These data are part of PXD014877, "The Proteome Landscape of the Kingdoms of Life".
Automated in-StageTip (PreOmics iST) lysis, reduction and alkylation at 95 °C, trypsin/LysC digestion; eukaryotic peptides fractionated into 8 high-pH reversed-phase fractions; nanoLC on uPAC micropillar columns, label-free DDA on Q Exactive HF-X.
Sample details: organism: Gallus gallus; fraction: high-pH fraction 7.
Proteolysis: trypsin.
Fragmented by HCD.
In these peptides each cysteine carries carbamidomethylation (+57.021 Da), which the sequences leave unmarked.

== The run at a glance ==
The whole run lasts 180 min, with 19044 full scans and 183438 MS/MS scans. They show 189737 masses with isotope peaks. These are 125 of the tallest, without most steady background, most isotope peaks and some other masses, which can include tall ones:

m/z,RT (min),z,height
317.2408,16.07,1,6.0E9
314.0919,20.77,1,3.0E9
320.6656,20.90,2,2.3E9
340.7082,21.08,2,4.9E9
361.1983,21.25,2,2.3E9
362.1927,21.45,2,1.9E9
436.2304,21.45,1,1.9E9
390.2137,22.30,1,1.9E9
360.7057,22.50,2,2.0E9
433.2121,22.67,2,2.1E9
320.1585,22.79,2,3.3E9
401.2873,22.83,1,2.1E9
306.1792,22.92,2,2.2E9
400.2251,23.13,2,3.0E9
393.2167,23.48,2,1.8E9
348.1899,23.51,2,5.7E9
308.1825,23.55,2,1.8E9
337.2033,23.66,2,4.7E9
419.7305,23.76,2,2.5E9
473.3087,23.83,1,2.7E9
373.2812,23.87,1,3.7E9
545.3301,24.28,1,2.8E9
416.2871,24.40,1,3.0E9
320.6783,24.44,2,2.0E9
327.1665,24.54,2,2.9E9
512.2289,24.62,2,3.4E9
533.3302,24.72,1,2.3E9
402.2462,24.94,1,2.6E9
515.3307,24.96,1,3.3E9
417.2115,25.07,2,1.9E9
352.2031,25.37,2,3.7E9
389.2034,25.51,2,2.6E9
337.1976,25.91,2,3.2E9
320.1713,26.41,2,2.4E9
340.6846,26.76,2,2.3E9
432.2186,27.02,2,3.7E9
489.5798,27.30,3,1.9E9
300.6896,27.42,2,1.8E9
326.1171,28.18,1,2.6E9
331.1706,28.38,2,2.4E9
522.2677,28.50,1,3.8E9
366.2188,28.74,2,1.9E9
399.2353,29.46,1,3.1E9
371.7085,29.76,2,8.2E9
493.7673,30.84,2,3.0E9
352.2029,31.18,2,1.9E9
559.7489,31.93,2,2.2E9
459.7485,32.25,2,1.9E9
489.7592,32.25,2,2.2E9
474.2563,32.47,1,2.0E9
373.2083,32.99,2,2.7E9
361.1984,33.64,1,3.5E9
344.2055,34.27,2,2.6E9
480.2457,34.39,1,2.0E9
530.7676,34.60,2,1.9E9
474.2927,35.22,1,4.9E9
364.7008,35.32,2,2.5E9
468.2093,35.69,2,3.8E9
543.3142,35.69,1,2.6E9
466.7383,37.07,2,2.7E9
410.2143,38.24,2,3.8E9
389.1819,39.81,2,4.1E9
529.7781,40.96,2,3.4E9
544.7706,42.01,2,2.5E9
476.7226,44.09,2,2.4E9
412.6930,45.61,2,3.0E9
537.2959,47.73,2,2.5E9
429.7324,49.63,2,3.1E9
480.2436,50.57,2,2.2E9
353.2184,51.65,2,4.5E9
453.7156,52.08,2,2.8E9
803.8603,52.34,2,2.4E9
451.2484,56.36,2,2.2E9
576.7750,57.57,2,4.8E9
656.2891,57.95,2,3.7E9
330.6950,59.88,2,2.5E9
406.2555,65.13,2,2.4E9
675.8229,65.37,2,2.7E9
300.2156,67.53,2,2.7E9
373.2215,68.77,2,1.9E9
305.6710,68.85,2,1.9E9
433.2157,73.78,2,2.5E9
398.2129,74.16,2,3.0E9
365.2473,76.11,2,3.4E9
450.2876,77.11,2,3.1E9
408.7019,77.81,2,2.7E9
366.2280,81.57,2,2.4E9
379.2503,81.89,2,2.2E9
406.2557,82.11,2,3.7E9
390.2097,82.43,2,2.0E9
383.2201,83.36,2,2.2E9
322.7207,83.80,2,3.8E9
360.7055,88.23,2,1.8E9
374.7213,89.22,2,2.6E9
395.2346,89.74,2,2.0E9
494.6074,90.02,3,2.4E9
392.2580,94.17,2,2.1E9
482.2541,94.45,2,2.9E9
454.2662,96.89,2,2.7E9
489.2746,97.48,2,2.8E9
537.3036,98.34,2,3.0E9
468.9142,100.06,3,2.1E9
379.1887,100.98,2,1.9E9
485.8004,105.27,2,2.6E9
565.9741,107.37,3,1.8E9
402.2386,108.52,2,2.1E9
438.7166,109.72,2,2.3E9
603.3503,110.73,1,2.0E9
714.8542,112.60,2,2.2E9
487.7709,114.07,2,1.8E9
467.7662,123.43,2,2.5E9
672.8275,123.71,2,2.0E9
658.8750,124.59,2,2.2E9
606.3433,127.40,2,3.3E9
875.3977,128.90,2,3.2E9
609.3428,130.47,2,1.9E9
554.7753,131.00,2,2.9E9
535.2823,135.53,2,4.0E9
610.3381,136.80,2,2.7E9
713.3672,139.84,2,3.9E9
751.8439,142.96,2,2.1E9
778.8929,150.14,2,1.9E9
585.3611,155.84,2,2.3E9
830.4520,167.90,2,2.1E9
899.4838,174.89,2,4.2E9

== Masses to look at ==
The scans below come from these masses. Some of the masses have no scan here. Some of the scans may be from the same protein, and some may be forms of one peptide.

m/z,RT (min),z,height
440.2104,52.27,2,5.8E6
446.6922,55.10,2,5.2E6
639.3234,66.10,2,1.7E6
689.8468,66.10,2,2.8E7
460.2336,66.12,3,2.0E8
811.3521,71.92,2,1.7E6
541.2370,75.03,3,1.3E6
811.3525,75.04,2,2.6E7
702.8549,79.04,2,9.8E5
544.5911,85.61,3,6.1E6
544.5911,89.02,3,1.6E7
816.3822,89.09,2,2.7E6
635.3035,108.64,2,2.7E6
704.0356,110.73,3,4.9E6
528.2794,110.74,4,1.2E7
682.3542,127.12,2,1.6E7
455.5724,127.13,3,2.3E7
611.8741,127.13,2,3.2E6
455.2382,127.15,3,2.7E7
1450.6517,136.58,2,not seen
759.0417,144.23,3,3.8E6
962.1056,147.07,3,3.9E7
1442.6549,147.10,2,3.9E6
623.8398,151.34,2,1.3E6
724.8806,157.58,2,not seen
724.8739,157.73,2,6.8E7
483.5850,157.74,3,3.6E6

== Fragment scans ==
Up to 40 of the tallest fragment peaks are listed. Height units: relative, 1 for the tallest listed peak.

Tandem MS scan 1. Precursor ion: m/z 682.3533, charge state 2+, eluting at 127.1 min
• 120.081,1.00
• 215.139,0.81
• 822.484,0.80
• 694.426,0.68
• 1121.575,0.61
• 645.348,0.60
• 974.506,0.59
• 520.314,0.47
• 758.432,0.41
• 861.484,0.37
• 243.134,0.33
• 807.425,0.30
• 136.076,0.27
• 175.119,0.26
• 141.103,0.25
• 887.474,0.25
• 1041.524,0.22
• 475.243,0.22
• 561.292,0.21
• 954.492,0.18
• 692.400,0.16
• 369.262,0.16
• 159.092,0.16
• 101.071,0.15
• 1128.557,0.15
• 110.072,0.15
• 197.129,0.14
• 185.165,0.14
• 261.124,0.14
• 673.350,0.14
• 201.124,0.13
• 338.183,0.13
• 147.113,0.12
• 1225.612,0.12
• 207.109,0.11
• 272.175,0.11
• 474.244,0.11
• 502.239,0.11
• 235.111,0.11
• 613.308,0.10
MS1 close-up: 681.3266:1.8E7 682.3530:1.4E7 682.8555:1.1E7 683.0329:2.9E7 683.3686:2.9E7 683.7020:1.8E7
Matched peaks:
120.081 → imm. F
215.139 → a(2)
1121.575 → y(9)
645.348 → y(5)
974.506 → y(8)
758.432 → y(6)
243.134 → b(2)
136.076 → imm. Y
175.119 → y(1)
887.474 → y(7)
475.243 → y(3)
561.292 → y(9)++
110.072 → imm. H
673.350 → p-H2O++
338.183 → y(2)
Proposed peptide: EIFSELGLHYR (99%)
Protein: Serine--tRNA ligase, mitochondrial (SARS2, A0A8V0Y8M6)

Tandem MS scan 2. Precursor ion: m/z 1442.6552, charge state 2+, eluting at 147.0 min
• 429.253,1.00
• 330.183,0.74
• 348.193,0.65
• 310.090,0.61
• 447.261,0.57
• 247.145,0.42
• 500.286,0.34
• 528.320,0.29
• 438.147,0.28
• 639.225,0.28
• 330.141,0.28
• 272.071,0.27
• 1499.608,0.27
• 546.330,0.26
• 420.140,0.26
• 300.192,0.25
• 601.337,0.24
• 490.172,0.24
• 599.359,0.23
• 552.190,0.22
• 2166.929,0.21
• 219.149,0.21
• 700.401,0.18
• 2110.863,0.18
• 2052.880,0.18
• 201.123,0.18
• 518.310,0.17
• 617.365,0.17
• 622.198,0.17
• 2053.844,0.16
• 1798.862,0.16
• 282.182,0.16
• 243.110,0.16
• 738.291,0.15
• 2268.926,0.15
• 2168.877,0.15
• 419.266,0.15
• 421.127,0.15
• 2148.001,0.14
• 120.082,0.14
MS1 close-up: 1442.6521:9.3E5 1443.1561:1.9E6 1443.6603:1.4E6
Matched peaks:
429.253 → b(4)-H2O
330.183 → b(3)-H2O
348.193 → b(3)
310.090 → y(2)
447.261 → b(4)
247.145 → b(2)
528.320 → b(5)-H2O
438.147 → y(3)
639.225 → y(5)
330.141 → internal SNQ
1499.608 → y(12)
546.330 → b(5)
420.140 → y(3)-H2O
300.192 → internal VTV
490.172 → internal SNQC
599.359 → b(6)-H2O
552.190 → y(4)
219.149 → a(2)
700.401 → b(7)-H2O
201.123 → internal VT
617.365 → b(6)
622.198 → y(5)-NH3
282.182 → internal VTV-H2O
243.110 → internal NQ
738.291 → y(6)
419.266 → a(4)
421.127 → y(3)-NH3
120.082 → imm. F
Proposed peptide: FVTVVATGGPDNQVHFEGYQVSNQCM (99%)
Protein: Nuclear protein localization protein 4 homolog (NPLOC4, A0A8V1ADC7)

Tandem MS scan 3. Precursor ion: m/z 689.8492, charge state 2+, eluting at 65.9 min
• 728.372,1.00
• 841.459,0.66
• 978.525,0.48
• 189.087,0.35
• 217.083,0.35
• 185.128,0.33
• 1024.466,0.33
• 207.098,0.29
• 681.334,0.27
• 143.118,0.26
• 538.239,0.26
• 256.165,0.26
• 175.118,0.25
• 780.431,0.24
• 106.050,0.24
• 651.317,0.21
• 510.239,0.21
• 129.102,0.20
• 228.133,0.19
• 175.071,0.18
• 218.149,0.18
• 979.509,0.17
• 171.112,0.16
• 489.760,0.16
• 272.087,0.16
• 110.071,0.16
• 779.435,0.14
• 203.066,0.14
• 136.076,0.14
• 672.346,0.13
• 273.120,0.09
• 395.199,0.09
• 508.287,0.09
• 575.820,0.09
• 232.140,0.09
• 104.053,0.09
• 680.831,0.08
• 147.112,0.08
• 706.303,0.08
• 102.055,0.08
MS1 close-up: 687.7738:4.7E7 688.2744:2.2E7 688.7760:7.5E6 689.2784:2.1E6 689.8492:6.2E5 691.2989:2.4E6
Matched peaks:
728.372 → y(6)
841.459 → y(7)
978.525 → y(8)
681.334 → p-NH3++
143.118 → internal LG-CO
538.239 → b(5)
175.118 → y(1)
651.317 → b(6)
510.239 → a(5)
171.112 → internal LG
489.760 → y(8)++
110.071 → imm. H
136.076 → imm. Y
273.120 → b(3)
395.199 → y(3)
508.287 → y(4)
232.140 → y(2)
680.831 → p-H2O++
Proposed peptide: TGNQHLGYLYGR (99%)
Protein: Nuclear protein localization protein 4 homolog (NPLOC4, A0A8V1ADC7)

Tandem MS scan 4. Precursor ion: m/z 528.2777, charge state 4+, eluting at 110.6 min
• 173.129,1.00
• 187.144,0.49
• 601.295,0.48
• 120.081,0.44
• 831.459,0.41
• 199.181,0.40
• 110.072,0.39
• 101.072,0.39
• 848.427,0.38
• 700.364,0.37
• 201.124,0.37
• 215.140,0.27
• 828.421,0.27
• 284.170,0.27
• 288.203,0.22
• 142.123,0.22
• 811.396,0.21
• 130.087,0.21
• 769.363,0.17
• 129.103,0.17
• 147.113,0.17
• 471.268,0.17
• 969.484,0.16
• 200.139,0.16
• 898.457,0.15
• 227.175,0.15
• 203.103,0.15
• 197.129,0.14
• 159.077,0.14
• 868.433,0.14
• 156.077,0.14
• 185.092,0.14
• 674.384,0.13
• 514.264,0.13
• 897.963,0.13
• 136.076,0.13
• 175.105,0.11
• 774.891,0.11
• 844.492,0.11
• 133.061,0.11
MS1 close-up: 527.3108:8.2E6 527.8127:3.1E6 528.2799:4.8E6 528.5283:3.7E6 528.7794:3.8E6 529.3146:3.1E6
Matched peaks:
173.129 → internal TV-CO
187.144 → a(2)
601.295 → y(5)
120.081 → imm. F
110.072 → imm. H
101.072 → imm. Q
848.427 → y(15)++
700.364 → y(6)
201.124 → internal TV
215.140 → b(2)
828.421 → y(7)
284.170 → y(2)
811.396 → y(7)-NH3
130.087 → y(1)-NH3
129.103 → y(1)-H2O
147.113 → y(1)
898.457 → y(16)++ isotope
203.103 → internal TT
197.129 → b(2)-H2O
185.092 → internal TT-H2O
514.264 → y(4)
897.963 → y(16)++
774.891 → y(14)++
Proposed peptide: ITTVFGEHLNAVQVSTEHK (99%)
Protein: Nucleoporin NDC1 (NDC1, A0A8V1A6U4)

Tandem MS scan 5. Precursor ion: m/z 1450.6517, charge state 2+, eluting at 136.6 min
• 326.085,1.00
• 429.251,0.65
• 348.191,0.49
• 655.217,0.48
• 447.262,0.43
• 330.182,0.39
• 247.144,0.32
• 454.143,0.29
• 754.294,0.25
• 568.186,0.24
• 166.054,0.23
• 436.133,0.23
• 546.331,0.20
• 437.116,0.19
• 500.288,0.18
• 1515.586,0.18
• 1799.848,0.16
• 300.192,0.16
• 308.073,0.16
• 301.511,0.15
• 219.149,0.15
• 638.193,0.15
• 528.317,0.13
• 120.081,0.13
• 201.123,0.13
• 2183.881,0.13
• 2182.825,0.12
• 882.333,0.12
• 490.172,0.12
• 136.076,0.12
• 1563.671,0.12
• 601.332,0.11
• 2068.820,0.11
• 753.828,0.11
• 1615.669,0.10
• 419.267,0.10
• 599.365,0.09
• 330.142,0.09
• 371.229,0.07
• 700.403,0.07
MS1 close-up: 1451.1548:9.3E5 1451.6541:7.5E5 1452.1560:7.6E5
Compared with scan 2, the neutral mass is about 15.99 Da heavier. The peaks in common include scan 2's b(2), b(3), b(4) and b(5). Moved by the same mass: scan 2's y(2) to 326.085, y(3) to 454.143, y(4) to 568.186, y(5) to 655.217, y(6) to 754.294.
Matched peaks:
326.085 → y(2)
429.251 → b(4)-H2O
348.191 → b(3)
655.217 → y(5)
447.262 → b(4)
330.182 → b(3)-H2O
247.144 → b(2)
454.143 → y(3)
754.294 → y(6)
568.186 → y(4)
166.054 → y(1)
436.133 → y(3)-H2O
546.331 → b(5)
437.116 → y(3)-NH3
1515.586 → y(12)
300.192 → internal VTV
308.073 → y(2)-H2O
219.149 → a(2)
638.193 → y(5)-NH3
528.317 → b(5)-H2O
120.081 → imm. F
201.123 → internal VT
882.333 → y(7)
490.172 → internal SNQC
136.076 → imm. Y
2068.820 → y(17)
419.267 → a(4)
599.365 → b(6)-H2O
330.142 → internal SNQ
371.229 → internal TVVA
700.403 → b(7)-H2O
Proposed peptide: FVTVVATGGPDNQVHFEGYQVSNQCM(ox) (99%)
Protein: Nuclear protein localization protein 4 homolog (NPLOC4, A0A8V1ADC7)

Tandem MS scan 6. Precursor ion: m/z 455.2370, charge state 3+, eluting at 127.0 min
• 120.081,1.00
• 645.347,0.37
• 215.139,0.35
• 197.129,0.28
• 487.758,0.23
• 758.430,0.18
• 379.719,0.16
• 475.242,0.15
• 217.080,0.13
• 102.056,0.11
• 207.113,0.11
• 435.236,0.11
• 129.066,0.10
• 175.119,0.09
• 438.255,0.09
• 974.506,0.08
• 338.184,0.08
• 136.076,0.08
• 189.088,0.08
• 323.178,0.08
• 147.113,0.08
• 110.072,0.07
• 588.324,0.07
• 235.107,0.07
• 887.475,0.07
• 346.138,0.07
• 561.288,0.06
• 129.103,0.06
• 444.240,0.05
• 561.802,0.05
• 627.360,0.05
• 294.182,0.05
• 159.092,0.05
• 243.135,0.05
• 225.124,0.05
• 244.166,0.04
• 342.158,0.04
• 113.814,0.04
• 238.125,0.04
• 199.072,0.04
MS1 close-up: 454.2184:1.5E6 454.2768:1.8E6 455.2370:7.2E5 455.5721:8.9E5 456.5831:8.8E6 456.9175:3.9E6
The same neutral mass as scan 1, at another charge and at about the same time. Shared peaks include scan 1's y(1), y(2), y(3), y(5), y(6), y(7), y(8) and y(9)++.
Matched peaks:
120.081 → imm. F
645.347 → y(5)
215.139 → a(2)
487.758 → y(8)++
758.430 → y(6)
379.719 → y(6)++
475.242 → y(3)
102.056 → a(1)
207.113 → internal FS-CO
435.236 → y(7)-H2O++
175.119 → y(1)
974.506 → y(8)
338.184 → y(2)
136.076 → imm. Y
323.178 → y(5)++
110.072 → imm. H
588.324 → y(4)
235.107 → internal FS
887.475 → y(7)
561.288 → y(9)++
444.240 → y(7)++
243.135 → b(2)
225.124 → b(2)-H2O
238.125 → y(3)++
Proposed peptide: EIFSELGLHYR (99%)
Protein: Serine--tRNA ligase, mitochondrial (SARS2, A0A8V0Y8M6)

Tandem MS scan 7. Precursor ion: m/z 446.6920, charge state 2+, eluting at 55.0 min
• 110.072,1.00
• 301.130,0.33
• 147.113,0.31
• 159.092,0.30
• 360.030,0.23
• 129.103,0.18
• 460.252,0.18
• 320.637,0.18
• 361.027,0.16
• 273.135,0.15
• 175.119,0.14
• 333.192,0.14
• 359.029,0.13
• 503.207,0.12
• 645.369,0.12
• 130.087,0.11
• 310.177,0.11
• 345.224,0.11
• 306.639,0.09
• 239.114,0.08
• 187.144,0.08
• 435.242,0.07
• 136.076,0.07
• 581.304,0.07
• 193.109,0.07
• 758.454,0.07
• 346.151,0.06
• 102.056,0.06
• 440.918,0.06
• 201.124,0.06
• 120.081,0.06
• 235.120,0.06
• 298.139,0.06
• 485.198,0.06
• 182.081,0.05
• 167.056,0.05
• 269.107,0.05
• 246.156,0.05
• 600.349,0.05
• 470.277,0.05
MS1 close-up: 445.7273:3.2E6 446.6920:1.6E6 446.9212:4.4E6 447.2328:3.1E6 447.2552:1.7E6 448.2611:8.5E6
Matched peaks:
110.072 → imm. H
320.637 → b(5)++
503.207 → b(4)
136.076 → imm. Y
120.081 → imm. F
485.198 → b(4)-H2O
182.081 → y(1)
269.107 → b(2)
Proposed peptide: HMSFHAY (45%)
Protein: Nuclear protein localization protein 4 homolog (NPLOC4, A0A8V1ADC7), if the peptide is right

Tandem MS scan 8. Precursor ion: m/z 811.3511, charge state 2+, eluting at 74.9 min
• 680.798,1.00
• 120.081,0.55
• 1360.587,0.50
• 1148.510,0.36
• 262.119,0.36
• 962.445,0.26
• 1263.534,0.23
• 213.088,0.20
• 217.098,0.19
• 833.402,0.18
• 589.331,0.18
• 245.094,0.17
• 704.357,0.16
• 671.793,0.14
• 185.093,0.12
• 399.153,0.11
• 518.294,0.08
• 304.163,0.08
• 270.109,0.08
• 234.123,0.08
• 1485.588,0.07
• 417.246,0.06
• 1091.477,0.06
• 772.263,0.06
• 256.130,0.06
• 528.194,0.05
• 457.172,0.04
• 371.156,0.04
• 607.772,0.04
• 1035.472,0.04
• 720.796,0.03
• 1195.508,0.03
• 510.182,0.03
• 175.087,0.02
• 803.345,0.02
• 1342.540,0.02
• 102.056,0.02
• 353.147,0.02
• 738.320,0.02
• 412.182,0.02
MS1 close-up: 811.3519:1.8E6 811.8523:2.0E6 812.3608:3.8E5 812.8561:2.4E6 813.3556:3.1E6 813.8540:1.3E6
Matched peaks:
680.798 → y(12)++
120.081 → imm. F
1360.587 → y(12)
1148.510 → y(10)
262.119 → b(2)
962.445 → y(8)
1263.534 → y(11)
213.088 → internal PD
833.402 → y(7)
589.331 → y(5)
245.094 → b(2)-NH3
704.357 → y(6)
671.793 → y(12)-H2O++
185.093 → internal PD-CO
399.153 → internal PDGE
518.294 → y(4)
304.163 → y(2)
270.109 → internal PDG
234.123 → a(2)
417.246 → y(3)
1091.477 → y(9)
528.194 → internal PDGEE
457.172 → b(4)-NH3
102.056 → imm. E
Proposed peptide: FNPDGEEEDATLRE (99%)
Protein: Centrosomal protein 170 (CEP170, A0A8V0Y6Y2)

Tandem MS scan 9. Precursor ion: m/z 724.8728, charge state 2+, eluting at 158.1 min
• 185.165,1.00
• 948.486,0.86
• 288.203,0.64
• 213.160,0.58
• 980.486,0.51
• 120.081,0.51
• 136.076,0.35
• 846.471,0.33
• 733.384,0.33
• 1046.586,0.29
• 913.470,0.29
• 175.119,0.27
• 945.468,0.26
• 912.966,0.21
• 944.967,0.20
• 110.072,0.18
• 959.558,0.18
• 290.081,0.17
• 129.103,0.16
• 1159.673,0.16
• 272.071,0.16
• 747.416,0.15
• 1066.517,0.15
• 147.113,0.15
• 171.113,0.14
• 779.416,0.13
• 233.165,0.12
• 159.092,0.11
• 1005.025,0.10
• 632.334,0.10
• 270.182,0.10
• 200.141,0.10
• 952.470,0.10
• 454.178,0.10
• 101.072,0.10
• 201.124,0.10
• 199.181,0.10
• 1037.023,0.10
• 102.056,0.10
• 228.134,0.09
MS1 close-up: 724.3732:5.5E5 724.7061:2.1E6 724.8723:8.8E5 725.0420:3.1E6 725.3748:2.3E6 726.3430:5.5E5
Matched peaks:
846.471 → y(7)
733.384 → y(6)
1046.586 → y(9)
175.119 → y(1)
959.558 → y(8)
290.081 → b(2)
1159.673 → y(10)
272.071 → b(2)-H2O
632.334 → y(5)
101.072 → imm. Q
102.056 → a(1)
Proposed peptide: ECLSLLTDLTQR (99%)
Protein: Nucleoporin NDC1 (NDC1, A0A8V1A6U4)

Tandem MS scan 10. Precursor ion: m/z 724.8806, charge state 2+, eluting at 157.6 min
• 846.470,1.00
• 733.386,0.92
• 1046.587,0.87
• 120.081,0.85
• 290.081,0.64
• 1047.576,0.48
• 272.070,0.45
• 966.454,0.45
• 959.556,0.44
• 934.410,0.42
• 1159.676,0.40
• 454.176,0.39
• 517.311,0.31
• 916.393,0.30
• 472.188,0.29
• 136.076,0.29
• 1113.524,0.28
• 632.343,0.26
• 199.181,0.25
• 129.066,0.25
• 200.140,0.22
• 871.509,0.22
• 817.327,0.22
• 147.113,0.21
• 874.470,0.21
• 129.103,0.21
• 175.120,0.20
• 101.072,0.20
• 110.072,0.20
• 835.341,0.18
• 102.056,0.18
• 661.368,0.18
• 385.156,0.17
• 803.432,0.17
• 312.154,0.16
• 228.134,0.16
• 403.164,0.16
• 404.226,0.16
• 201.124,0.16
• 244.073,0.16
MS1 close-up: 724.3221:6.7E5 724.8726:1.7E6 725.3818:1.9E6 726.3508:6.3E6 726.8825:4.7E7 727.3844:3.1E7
The same precursor as scan 9. The peaks in common include that scan's b(2), y(1), y(5), y(6), y(7), y(8), y(9) and y(10).
Matched peaks:
846.470 → y(7)
733.386 → y(6)
1046.587 → y(9)
290.081 → b(2)
272.070 → b(2)-H2O
959.556 → y(8)
1159.676 → y(10)
517.311 → y(4)
472.188 → b(4)-H2O
632.343 → y(5)
175.120 → y(1)
101.072 → imm. Q
102.056 → a(1)
385.156 → b(3)-H2O
403.164 → b(3)
404.226 → y(3)
201.124 → internal LS
Proposed peptide: ECLSLLTDLTQR (90%)
Protein: Nucleoporin NDC1 (NDC1, A0A8V1A6U4)

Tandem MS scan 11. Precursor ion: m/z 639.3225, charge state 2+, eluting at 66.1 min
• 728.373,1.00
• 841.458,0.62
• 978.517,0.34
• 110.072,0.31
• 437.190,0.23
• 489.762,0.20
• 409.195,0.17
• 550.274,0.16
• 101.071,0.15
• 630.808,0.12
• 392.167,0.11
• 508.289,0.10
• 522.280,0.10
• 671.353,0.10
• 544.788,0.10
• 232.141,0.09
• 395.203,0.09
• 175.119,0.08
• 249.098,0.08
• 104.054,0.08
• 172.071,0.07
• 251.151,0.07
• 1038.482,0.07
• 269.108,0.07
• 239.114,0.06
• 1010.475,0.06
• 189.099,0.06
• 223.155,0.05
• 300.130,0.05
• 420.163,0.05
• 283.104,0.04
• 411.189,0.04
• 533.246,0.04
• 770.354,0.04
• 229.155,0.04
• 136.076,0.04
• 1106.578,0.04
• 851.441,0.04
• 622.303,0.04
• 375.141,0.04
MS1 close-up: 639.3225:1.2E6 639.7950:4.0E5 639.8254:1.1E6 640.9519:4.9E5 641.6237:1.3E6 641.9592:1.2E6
Relative to scan 3, this peptide measures about 101.05 Da lighter. The two peak together, so the shorter may have broken off the longer in the ion source. Shared peaks include scan 3's y(1), y(2), y(3), y(4), y(6), y(7), y(8) and y(8)++. Moved by the same mass: scan 3's b(3) to 172.071 (b(2) here), b(5) to 437.190 (b(4) here), b(6) to 550.274 (b(5) here).
Matched peaks:
728.373 → y(6)
841.458 → y(7)
978.517 → y(8)
110.072 → imm. H
437.190 → b(4)
489.762 → y(8)++
409.195 → a(4)
550.274 → b(5)
101.071 → imm. Q
630.808 → p-NH3++
508.289 → y(4)
522.280 → a(5)
671.353 → y(5)
232.141 → y(2)
395.203 → y(3)
175.119 → y(1)
172.071 → b(2)
251.151 → internal HL
223.155 → internal HL-CO
300.130 → b(3)
420.163 → b(4)-NH3
283.104 → b(3)-NH3
533.246 → b(5)-NH3
770.354 → b(7)
136.076 → imm. Y
1106.578 → y(9)
Proposed peptide: GNQHLGYLYGR (99%)
Protein: Nuclear protein localization protein 4 homolog (NPLOC4, A0A8V1ADC7)

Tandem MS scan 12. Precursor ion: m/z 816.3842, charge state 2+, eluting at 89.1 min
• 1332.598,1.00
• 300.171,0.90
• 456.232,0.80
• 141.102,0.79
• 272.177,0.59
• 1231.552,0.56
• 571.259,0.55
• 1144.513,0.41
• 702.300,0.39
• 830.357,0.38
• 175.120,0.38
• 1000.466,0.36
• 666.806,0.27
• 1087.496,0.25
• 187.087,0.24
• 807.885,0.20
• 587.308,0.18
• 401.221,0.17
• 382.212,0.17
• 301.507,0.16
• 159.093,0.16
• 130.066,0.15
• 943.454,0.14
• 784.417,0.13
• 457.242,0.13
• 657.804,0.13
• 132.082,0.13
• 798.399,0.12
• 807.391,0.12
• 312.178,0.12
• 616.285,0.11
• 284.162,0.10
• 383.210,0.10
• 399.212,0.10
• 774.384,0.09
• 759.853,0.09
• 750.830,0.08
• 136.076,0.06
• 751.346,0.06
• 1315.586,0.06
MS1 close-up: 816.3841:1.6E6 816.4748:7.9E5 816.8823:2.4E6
Matched peaks:
1332.598 → y(13)
300.171 → b(2)
456.232 → y(4)
272.177 → a(2)
1231.552 → y(12)
571.259 → y(5)
1144.513 → y(11)
702.300 → y(6)
830.357 → y(7)
175.120 → y(1)
1000.466 → y(9)
666.806 → y(13)++
1087.496 → y(10)
401.221 → b(3)
159.093 → imm. W
943.454 → y(8)
657.804 → y(13)-H2O++
312.178 → y(2)
616.285 → y(12)++
383.210 → b(3)-H2O
399.212 → y(3)
750.830 → y(14)-H2O++
1315.586 → y(13)-NH3
Proposed peptide: LWTSGSGLQMN(deam)GSHR (99%)
Protein: Nucleoporin NDC1 (NDC1, A0A8V1A6U4)

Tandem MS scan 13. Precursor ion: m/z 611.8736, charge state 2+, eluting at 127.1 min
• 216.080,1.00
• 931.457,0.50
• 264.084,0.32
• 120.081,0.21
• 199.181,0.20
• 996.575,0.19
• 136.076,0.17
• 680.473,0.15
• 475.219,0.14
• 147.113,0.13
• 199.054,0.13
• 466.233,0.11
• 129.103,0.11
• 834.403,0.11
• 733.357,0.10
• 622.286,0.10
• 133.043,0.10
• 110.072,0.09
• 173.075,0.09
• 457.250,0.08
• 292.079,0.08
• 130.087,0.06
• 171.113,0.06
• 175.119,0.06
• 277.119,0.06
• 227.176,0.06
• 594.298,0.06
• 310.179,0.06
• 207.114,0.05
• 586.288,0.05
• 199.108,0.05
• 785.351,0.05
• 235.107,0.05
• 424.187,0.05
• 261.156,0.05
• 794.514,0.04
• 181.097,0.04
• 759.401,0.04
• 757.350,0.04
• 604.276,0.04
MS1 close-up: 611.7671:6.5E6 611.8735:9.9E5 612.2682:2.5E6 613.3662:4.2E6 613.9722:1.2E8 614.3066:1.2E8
Matched peaks:
199.181 → a(2)
996.575 → y(9)
680.473 → y(6)
147.113 → y(1)
129.103 → y(1)-H2O
130.087 → y(1)-NH3
227.176 → b(2)
794.514 → y(7)
Proposed peptide: ILN(deam)SNPPLIIK (80%)
Protein: Nucleoporin NDC1 (NDC1, A0A8V1A6U4), if the peptide is right

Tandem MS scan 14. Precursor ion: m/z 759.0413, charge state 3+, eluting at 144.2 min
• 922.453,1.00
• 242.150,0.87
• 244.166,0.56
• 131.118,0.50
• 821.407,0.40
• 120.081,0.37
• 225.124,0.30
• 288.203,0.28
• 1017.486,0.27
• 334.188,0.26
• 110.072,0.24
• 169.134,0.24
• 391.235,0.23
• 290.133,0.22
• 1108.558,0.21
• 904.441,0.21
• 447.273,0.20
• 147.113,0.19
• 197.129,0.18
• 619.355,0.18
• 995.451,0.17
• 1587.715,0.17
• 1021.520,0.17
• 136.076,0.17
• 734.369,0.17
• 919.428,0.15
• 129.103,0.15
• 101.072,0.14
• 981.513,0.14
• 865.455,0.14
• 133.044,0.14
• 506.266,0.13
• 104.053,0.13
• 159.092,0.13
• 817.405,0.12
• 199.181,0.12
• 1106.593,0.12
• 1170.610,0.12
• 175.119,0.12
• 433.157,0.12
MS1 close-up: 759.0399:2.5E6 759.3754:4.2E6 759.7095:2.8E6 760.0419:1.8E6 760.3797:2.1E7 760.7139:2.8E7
Matched peaks:
922.453 → y(8)
242.150 → b(2)
244.166 → y(2)
821.407 → y(7)
120.081 → imm. F
225.124 → b(2)-NH3
1017.486 → y(18)++
334.188 → internal PVH
110.072 → imm. H
169.134 → internal PV-CO
391.235 → y(3)
1108.558 → y(10)
904.441 → y(8)-H2O
447.273 → internal PVHI
147.113 → y(1)
197.129 → internal PV
619.355 → y(5)
1587.715 → y(14)
1021.520 → y(9)
734.369 → y(6)
919.428 → y(16)++
129.103 → y(1)-H2O
101.072 → imm. Q
133.044 → imm. C(cam)
506.266 → y(4)
104.053 → imm. M
Proposed peptide: IQPVHIMTSCSVTSDIDFPK (99%)
Protein: Histone-lysine N-methyltransferase EZH2 (EZH2, A0A8V0Y244)

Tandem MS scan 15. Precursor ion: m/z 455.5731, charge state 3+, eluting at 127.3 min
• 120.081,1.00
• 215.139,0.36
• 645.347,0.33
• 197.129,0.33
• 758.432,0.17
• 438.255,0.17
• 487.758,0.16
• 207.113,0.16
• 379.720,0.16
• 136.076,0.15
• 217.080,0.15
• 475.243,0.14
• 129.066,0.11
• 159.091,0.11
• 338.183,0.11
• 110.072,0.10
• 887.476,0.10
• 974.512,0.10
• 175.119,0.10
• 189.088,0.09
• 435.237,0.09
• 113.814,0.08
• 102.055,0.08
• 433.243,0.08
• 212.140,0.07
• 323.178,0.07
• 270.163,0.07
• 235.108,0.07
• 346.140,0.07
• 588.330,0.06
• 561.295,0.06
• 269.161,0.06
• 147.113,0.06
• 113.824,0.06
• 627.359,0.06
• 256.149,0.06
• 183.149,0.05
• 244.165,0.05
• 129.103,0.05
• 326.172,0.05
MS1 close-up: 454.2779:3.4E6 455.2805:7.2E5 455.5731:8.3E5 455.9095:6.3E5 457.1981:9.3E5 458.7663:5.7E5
Matched peaks:
120.081 → imm. F
215.139 → a(2)
645.347 → y(5)
758.432 → y(6)
487.758 → y(8)++
207.113 → internal FS-CO
379.720 → y(6)++
136.076 → imm. Y
475.243 → y(3)
338.183 → y(2)
110.072 → imm. H
887.476 → y(7)
974.512 → y(8)
175.119 → y(1)
435.237 → y(7)-H2O++
102.055 → a(1)
323.178 → y(5)++
235.108 → internal FS
588.330 → y(4)
561.295 → y(9)++
Proposed peptide: EIFSELGLHYR isolated at M+1 (99%)
Protein: Serine--tRNA ligase, mitochondrial (SARS2, A0A8V0Y8M6)

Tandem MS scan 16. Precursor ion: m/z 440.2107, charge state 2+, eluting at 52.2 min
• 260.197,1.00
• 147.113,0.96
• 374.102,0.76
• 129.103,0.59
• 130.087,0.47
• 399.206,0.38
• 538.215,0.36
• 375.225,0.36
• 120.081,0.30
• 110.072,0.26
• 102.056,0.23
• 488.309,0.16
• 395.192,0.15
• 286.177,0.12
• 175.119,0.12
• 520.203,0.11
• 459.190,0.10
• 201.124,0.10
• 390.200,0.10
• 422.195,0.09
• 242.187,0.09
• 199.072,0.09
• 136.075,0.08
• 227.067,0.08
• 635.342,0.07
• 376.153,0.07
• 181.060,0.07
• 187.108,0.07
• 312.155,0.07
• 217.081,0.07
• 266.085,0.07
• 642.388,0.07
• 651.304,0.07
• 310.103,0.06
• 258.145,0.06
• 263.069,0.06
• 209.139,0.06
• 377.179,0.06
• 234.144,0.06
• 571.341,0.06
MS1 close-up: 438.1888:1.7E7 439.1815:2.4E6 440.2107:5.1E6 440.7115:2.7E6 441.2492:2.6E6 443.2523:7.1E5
Matched peaks:
260.197 → y(2)
147.113 → y(1)
374.102 → b(3)-H2O
129.103 → y(1)-H2O
130.087 → y(1)-NH3
375.225 → y(3)
102.056 → a(1)
488.309 → y(4)
242.187 → y(2)-H2O
227.067 → b(2)-H2O
635.342 → y(5)
376.153 → internal DM(ox)I
217.081 → a(2)
263.069 → internal DM(ox)
Proposed peptide: EDM(ox)IDIK (90%)
Protein: Ras-related protein Rab-6A (RAB6A, Q1KME6)

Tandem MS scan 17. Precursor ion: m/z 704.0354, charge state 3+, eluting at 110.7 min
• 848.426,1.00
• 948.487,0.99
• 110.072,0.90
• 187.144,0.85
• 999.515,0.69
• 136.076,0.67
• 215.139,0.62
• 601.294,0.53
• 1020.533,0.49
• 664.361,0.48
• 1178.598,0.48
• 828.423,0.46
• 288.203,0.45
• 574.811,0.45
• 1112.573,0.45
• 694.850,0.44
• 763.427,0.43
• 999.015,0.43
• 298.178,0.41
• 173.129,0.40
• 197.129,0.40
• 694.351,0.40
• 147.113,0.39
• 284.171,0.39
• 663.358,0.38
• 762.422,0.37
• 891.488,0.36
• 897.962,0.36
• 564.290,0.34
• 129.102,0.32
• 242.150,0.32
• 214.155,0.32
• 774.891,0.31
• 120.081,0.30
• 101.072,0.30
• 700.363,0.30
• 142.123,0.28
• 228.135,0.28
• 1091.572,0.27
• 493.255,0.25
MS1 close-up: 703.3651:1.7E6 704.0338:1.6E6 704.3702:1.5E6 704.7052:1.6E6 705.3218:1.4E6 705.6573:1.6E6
The same neutral mass as scan 4, in a different charge state and at about the same time. Shared peaks include scan 4's y(1), y(2), y(5), y(6), y(7), y(14)++, y(15)++ and y(16)++.
Matched peaks:
848.426 → y(15)++
948.487 → y(17)++
110.072 → imm. H
187.144 → a(2)
999.515 → y(18)++ isotope
215.139 → b(2)
601.294 → y(5)
828.423 → y(7)
1112.573 → b(10)
999.015 → y(18)++
298.178 → b(3)-H2O
197.129 → b(2)-H2O
147.113 → y(1)
284.171 → y(2)
897.962 → y(16)++
129.102 → y(1)-H2O
774.891 → y(14)++
120.081 → imm. F
101.072 → imm. Q
700.363 → y(6)
228.135 → internal LN
Proposed peptide: ITTVFGEHLNAVQVSTEHK (99%)
Protein: Nucleoporin NDC1 (NDC1, A0A8V1A6U4)

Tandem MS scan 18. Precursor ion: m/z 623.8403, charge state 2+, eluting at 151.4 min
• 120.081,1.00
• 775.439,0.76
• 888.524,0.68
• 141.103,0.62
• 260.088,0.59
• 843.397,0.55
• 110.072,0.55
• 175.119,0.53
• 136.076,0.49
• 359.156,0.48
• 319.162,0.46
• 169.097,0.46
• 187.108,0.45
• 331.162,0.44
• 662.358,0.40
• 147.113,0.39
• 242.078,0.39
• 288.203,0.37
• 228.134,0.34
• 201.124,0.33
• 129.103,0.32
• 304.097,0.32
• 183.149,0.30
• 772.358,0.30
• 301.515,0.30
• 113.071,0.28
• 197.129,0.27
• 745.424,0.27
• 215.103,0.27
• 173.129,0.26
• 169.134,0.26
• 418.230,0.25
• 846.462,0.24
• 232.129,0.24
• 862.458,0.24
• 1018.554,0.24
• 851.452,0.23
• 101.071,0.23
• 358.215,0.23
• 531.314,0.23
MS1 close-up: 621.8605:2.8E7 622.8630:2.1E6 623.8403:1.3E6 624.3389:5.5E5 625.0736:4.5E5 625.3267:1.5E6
Matched peaks:
775.439 → y(7)
888.524 → y(8)
260.088 → b(3)
359.156 → b(4)
319.162 → y(3)
331.162 → a(4)
662.358 → y(6)
147.113 → y(1)
242.078 → b(3)-H2O
129.103 → y(1)-H2O
418.230 → y(4)
358.215 → internal IIM
531.314 → y(5)
Proposed peptide: GSDVIIMLVGN(deam)K (98%)
Protein: Ras-related protein Rab-6A (RAB6A, Q1KME6) (or a close relative)

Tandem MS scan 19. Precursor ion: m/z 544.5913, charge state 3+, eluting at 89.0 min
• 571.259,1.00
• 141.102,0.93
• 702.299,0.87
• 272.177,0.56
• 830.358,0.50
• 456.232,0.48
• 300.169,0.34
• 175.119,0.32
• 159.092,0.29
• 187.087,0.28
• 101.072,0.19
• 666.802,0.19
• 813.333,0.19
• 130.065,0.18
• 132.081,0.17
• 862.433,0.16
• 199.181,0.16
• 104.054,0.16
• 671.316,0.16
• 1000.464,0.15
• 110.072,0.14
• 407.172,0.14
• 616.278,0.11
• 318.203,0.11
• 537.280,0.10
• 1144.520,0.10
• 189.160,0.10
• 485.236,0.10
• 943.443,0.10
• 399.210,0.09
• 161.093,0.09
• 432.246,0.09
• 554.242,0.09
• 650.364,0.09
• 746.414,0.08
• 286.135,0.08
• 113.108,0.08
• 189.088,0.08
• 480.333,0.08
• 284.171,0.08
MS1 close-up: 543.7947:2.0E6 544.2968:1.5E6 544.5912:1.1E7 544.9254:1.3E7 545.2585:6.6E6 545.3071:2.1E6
The same neutral mass as scan 12, at another charge and at about the same time. The peaks in common include scan 12's y(5), y(6), y(7), y(8), y(9), y(11), y(12)++ and y(13)++.
Matched peaks:
571.259 → y(5)
702.299 → y(6)
272.177 → a(2)
830.358 → y(7)
456.232 → y(4)
300.169 → b(2)
175.119 → y(1)
159.092 → imm. W
101.072 → imm. Q
666.802 → y(13)++
813.333 → y(7)-NH3
104.054 → imm. M
671.316 → b(7)-H2O
1000.464 → y(9)
110.072 → imm. H
407.172 → y(7)-NH3++
616.278 → y(12)++
1144.520 → y(11)
943.443 → y(8)
399.210 → y(3)
161.093 → internal TS-CO
286.135 → y(5)++
189.088 → internal TS
Proposed peptide: LWTSGSGLQMN(deam)GSHR (99%)
Protein: Nucleoporin NDC1 (NDC1, A0A8V1A6U4)

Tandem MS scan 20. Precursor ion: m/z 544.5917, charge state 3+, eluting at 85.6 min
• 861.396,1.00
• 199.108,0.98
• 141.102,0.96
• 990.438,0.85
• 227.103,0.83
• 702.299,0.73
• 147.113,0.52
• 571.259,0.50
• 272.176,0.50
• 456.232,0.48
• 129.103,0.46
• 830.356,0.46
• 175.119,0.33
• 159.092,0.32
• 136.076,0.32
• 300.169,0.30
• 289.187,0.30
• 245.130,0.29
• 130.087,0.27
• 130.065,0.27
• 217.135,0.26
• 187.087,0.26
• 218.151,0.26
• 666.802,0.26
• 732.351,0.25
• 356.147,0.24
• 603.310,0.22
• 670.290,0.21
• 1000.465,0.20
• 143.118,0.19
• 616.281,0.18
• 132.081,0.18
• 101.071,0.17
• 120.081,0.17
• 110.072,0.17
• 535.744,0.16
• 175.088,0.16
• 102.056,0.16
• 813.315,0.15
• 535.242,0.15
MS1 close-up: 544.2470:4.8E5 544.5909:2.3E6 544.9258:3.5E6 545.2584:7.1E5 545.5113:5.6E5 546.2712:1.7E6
Same neutral mass as scan 12, in a different charge state, but 4 min earlier. Shared peaks include that scan's y(1), y(4), y(5), y(6), y(7), y(9), y(12)++ and y(13)++.
Matched peaks:
702.299 → y(6)
571.259 → y(5)
272.176 → a(2)
456.232 → y(4)
830.356 → y(7)
175.119 → y(1)
159.092 → imm. W
300.169 → b(2)
666.802 → y(13)++
1000.465 → y(9)
616.281 → y(12)++
101.071 → imm. Q
110.072 → imm. H
535.744 → y(10)-NH3++
535.242 → y(10)-H2O++
Proposed peptide: LWTSGSGLQMN(deam)GSHR (99%)
Protein: Nucleoporin NDC1 (NDC1, A0A8V1A6U4)

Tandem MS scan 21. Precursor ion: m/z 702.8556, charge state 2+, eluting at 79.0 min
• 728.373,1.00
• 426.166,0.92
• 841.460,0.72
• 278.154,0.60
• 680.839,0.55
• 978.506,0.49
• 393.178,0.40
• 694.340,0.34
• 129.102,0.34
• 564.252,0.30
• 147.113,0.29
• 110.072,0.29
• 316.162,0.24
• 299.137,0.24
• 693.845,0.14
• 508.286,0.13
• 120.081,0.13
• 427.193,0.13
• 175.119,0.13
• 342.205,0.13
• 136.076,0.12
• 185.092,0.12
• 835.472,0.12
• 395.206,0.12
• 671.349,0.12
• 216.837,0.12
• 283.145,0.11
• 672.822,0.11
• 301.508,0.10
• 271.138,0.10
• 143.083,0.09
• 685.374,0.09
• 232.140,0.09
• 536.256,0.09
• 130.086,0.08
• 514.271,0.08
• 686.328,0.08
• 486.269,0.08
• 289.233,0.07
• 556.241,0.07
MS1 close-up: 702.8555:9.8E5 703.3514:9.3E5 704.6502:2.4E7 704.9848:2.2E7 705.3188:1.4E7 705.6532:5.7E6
Against scan 3, this peptide measures about 26.01 Da heavier. Shared peaks include that scan's y(1), y(2), y(3), y(4), y(6), y(7) and y(8). Shifted by that mass: that scan's b(3) to 299.137, b(5) to 564.252.
Matched peaks:
728.373 → y(6)
841.460 → y(7)
978.506 → y(8)
694.340 → p-NH3++
564.252 → b(5)
110.072 → imm. H
299.137 → b(3)
693.845 → p-H2O++
508.286 → y(4)
427.193 → b(4)
175.119 → y(1)
136.076 → imm. Y
185.092 → b(2)
395.206 → y(3)
671.349 → y(5)
271.138 → a(3)
232.140 → y(2)
536.256 → a(5)
Proposed peptide: (+26)-TGNQHLGYLYGR (90%)
Protein: Nuclear protein localization protein 4 homolog (NPLOC4, A0A8V1ADC7)

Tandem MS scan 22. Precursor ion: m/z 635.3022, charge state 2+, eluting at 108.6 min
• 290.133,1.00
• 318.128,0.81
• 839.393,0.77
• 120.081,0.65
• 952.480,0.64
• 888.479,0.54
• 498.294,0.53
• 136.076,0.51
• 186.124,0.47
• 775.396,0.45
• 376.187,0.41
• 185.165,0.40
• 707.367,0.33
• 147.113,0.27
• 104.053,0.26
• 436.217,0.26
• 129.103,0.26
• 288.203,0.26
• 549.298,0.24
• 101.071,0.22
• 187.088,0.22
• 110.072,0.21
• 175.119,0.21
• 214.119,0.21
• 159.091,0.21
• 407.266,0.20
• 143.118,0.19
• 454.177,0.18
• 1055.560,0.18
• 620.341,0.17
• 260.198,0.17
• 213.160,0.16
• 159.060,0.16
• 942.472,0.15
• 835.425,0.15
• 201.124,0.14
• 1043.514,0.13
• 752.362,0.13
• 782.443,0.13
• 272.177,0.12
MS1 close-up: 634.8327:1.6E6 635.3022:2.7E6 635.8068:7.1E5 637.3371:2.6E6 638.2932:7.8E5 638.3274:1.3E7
Matched peaks:
290.133 → a(2)
318.128 → b(2)
839.393 → y(7)
952.480 → y(8)
888.479 → y(8)-CH4SO
775.396 → y(7)-CH4SO
104.053 → imm. M
288.203 → y(2)
175.119 → y(1)
159.091 → imm. W
752.362 → y(6)
Proposed peptide: MWISTTM(ox)DLR (90%)
Protein: Nucleoporin NDC1 (NDC1, A0A8V1A6U4)

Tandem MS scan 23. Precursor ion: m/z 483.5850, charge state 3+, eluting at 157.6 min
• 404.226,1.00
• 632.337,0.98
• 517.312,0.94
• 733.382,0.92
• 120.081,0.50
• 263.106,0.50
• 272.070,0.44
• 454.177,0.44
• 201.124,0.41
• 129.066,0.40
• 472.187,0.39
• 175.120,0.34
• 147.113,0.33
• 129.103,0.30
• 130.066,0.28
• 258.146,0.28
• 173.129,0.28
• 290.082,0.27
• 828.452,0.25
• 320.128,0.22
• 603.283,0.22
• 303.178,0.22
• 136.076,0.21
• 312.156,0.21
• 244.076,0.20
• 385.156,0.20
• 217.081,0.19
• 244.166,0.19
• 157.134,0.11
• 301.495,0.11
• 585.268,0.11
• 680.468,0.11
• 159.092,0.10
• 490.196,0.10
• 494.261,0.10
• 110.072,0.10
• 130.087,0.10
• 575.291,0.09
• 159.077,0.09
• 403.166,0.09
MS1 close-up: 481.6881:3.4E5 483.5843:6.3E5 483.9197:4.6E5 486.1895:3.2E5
Same neutral mass as scan 9, at another charge and at about the same time. Shared peaks include scan 9's b(2), y(1), y(5) and y(6).
Matched peaks:
404.226 → y(3)
632.337 → y(5)
517.312 → y(4)
733.382 → y(6)
272.070 → b(2)-H2O
201.124 → internal LS
472.187 → b(4)-H2O
175.120 → y(1)
173.129 → internal LS-CO
290.082 → b(2)
828.452 → y(7)-H2O
603.283 → b(5)
303.178 → y(2)
385.156 → b(3)-H2O
217.081 → internal TD
585.268 → b(5)-H2O
490.196 → b(4)
575.291 → a(5)
403.166 → b(3)
Proposed peptide: ECLSLLTDLTQR (99%)
Protein: Nucleoporin NDC1 (NDC1, A0A8V1A6U4)

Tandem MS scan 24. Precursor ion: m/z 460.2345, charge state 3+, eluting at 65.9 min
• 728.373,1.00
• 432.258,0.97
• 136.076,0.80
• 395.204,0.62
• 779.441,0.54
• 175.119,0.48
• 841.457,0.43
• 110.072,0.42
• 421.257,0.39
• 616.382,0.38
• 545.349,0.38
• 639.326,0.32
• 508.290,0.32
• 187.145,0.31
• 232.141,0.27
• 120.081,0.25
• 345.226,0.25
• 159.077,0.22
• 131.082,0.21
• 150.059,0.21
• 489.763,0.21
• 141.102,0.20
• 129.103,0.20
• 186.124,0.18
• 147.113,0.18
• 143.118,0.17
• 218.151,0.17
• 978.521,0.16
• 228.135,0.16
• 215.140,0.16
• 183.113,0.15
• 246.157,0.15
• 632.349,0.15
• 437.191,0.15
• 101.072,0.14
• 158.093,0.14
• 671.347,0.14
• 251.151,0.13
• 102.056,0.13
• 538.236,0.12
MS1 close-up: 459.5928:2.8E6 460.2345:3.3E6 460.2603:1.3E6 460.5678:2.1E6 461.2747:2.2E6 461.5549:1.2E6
Same neutral mass as scan 3, in a different charge state and at about the same time. The peaks in common include that scan's y(1), y(2), y(3), y(4), y(6), y(7), y(8) and y(8)++.
Matched peaks:
728.373 → y(6)
136.076 → imm. Y
395.204 → y(3)
175.119 → y(1)
841.457 → y(7)
110.072 → imm. H
639.326 → y(11)++
508.290 → y(4)
232.141 → y(2)
159.077 → b(2)
131.082 → a(2)
489.763 → y(8)++
978.521 → y(8)
437.191 → internal GNQH
101.072 → imm. Q
158.093 → y(1)-NH3
671.347 → y(5)
251.151 → internal HL
538.236 → b(5)
Proposed peptide: TGNQHLGYLYGR (99%)
Protein: Nuclear protein localization protein 4 homolog (NPLOC4, A0A8V1ADC7)

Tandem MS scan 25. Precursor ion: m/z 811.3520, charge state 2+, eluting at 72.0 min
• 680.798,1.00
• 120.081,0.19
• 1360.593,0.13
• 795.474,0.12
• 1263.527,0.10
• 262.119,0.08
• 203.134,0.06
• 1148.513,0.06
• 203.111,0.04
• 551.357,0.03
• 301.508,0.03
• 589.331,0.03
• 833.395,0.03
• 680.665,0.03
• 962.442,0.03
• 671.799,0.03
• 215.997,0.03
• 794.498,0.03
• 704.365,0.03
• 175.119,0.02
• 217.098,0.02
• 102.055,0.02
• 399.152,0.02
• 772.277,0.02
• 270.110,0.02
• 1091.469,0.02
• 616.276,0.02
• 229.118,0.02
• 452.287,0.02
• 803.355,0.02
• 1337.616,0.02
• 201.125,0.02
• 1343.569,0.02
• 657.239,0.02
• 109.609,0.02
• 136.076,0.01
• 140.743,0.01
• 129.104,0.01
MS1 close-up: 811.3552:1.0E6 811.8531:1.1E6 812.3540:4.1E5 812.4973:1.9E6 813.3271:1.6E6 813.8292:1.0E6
The same precursor as scan 8, but 3 min earlier. The peaks in common include scan 8's y(6), y(7), y(8), y(9), y(10), y(11), y(12) and y(12)++.
Matched peaks:
680.798 → y(12)++
120.081 → imm. F
1360.593 → y(12)
1263.527 → y(11)
262.119 → b(2)
1148.513 → y(10)
589.331 → y(5)
833.395 → y(7)
962.442 → y(8)
671.799 → y(12)-H2O++
704.365 → y(6)
102.055 → imm. E
399.152 → internal PDGE
772.277 → b(7)-NH3
270.110 → internal PDG
1091.469 → y(9)
1343.569 → y(12)-NH3
657.239 → internal PDGEEE
Proposed peptide: FNPDGEEEDATLRE (99%)
Protein: Centrosomal protein 170 (CEP170, A0A8V0Y6Y2)

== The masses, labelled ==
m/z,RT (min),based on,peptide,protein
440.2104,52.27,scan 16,EDM(ox)IDIK,RAB6A
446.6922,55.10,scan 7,HMSFHAY (only a guess),"NPLOC4, if the peptide is right"
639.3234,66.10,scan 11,GNQHLGYLYGR,NPLOC4
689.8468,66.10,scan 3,TGNQHLGYLYGR,NPLOC4
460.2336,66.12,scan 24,TGNQHLGYLYGR,NPLOC4
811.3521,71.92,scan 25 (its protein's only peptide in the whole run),FNPDGEEEDATLRE,CEP170 (rests on one peptide)
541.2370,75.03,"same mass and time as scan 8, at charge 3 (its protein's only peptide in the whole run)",FNPDGEEEDATLRE,CEP170 (rests on one peptide)
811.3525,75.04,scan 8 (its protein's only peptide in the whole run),FNPDGEEEDATLRE,CEP170 (rests on one peptide)
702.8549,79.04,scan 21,(+26)-TGNQHLGYLYGR,NPLOC4
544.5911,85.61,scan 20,LWTSGSGLQMN(deam)GSHR,NDC1
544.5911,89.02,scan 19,LWTSGSGLQMN(deam)GSHR,NDC1
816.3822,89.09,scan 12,LWTSGSGLQMN(deam)GSHR,NDC1
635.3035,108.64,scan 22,MWISTTM(ox)DLR,NDC1
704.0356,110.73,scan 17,ITTVFGEHLNAVQVSTEHK,NDC1
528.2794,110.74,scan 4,ITTVFGEHLNAVQVSTEHK,NDC1
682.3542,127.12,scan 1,EIFSELGLHYR,SARS2
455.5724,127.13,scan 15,EIFSELGLHYR isolated at M+1,SARS2
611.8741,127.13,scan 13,ILN(deam)SNPPLIIK (uncertain),"NDC1, if the peptide is right"
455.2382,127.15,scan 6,EIFSELGLHYR,SARS2
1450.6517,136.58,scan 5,FVTVVATGGPDNQVHFEGYQVSNQCM(ox),NPLOC4
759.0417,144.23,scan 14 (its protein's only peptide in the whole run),IQPVHIMTSCSVTSDIDFPK,EZH2 (rests on one peptide)
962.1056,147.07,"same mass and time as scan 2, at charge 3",FVTVVATGGPDNQVHFEGYQVSNQCM,NPLOC4
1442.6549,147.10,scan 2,FVTVVATGGPDNQVHFEGYQVSNQCM,NPLOC4
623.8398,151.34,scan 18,GSDVIIMLVGN(deam)K,RAB6A (or a close relative)
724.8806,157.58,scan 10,ECLSLLTDLTQR,NDC1
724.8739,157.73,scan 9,ECLSLLTDLTQR,NDC1
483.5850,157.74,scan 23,ECLSLLTDLTQR,NDC1

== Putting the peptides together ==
- Scans 2, 3, 5, 11, 21 and 24: 3 peptides of Nuclear protein localization protein 4 homolog (NPLOC4, A0A8V1ADC7). These scans cover residues 299-310 and 422-447 of its 663 residues. Scan 7 may belong here too.
- Scans 4, 9, 10, 12, 17, 19, 20, 22 and 23: 4 peptides of Nucleoporin NDC1 (NDC1, A0A8V1A6U4). These scans cover residues 308-317, 435-446, 554-568 and 716-734 of its 745 residues. Scan 13 may belong here too.
- Scans 16 and 18: 2 peptides of Ras-related protein Rab-6A (RAB6A, Q1KME6). These scans cover residues 116-127 and 186-192 of its 208 residues. 1 of the peptides could also come from a close relative.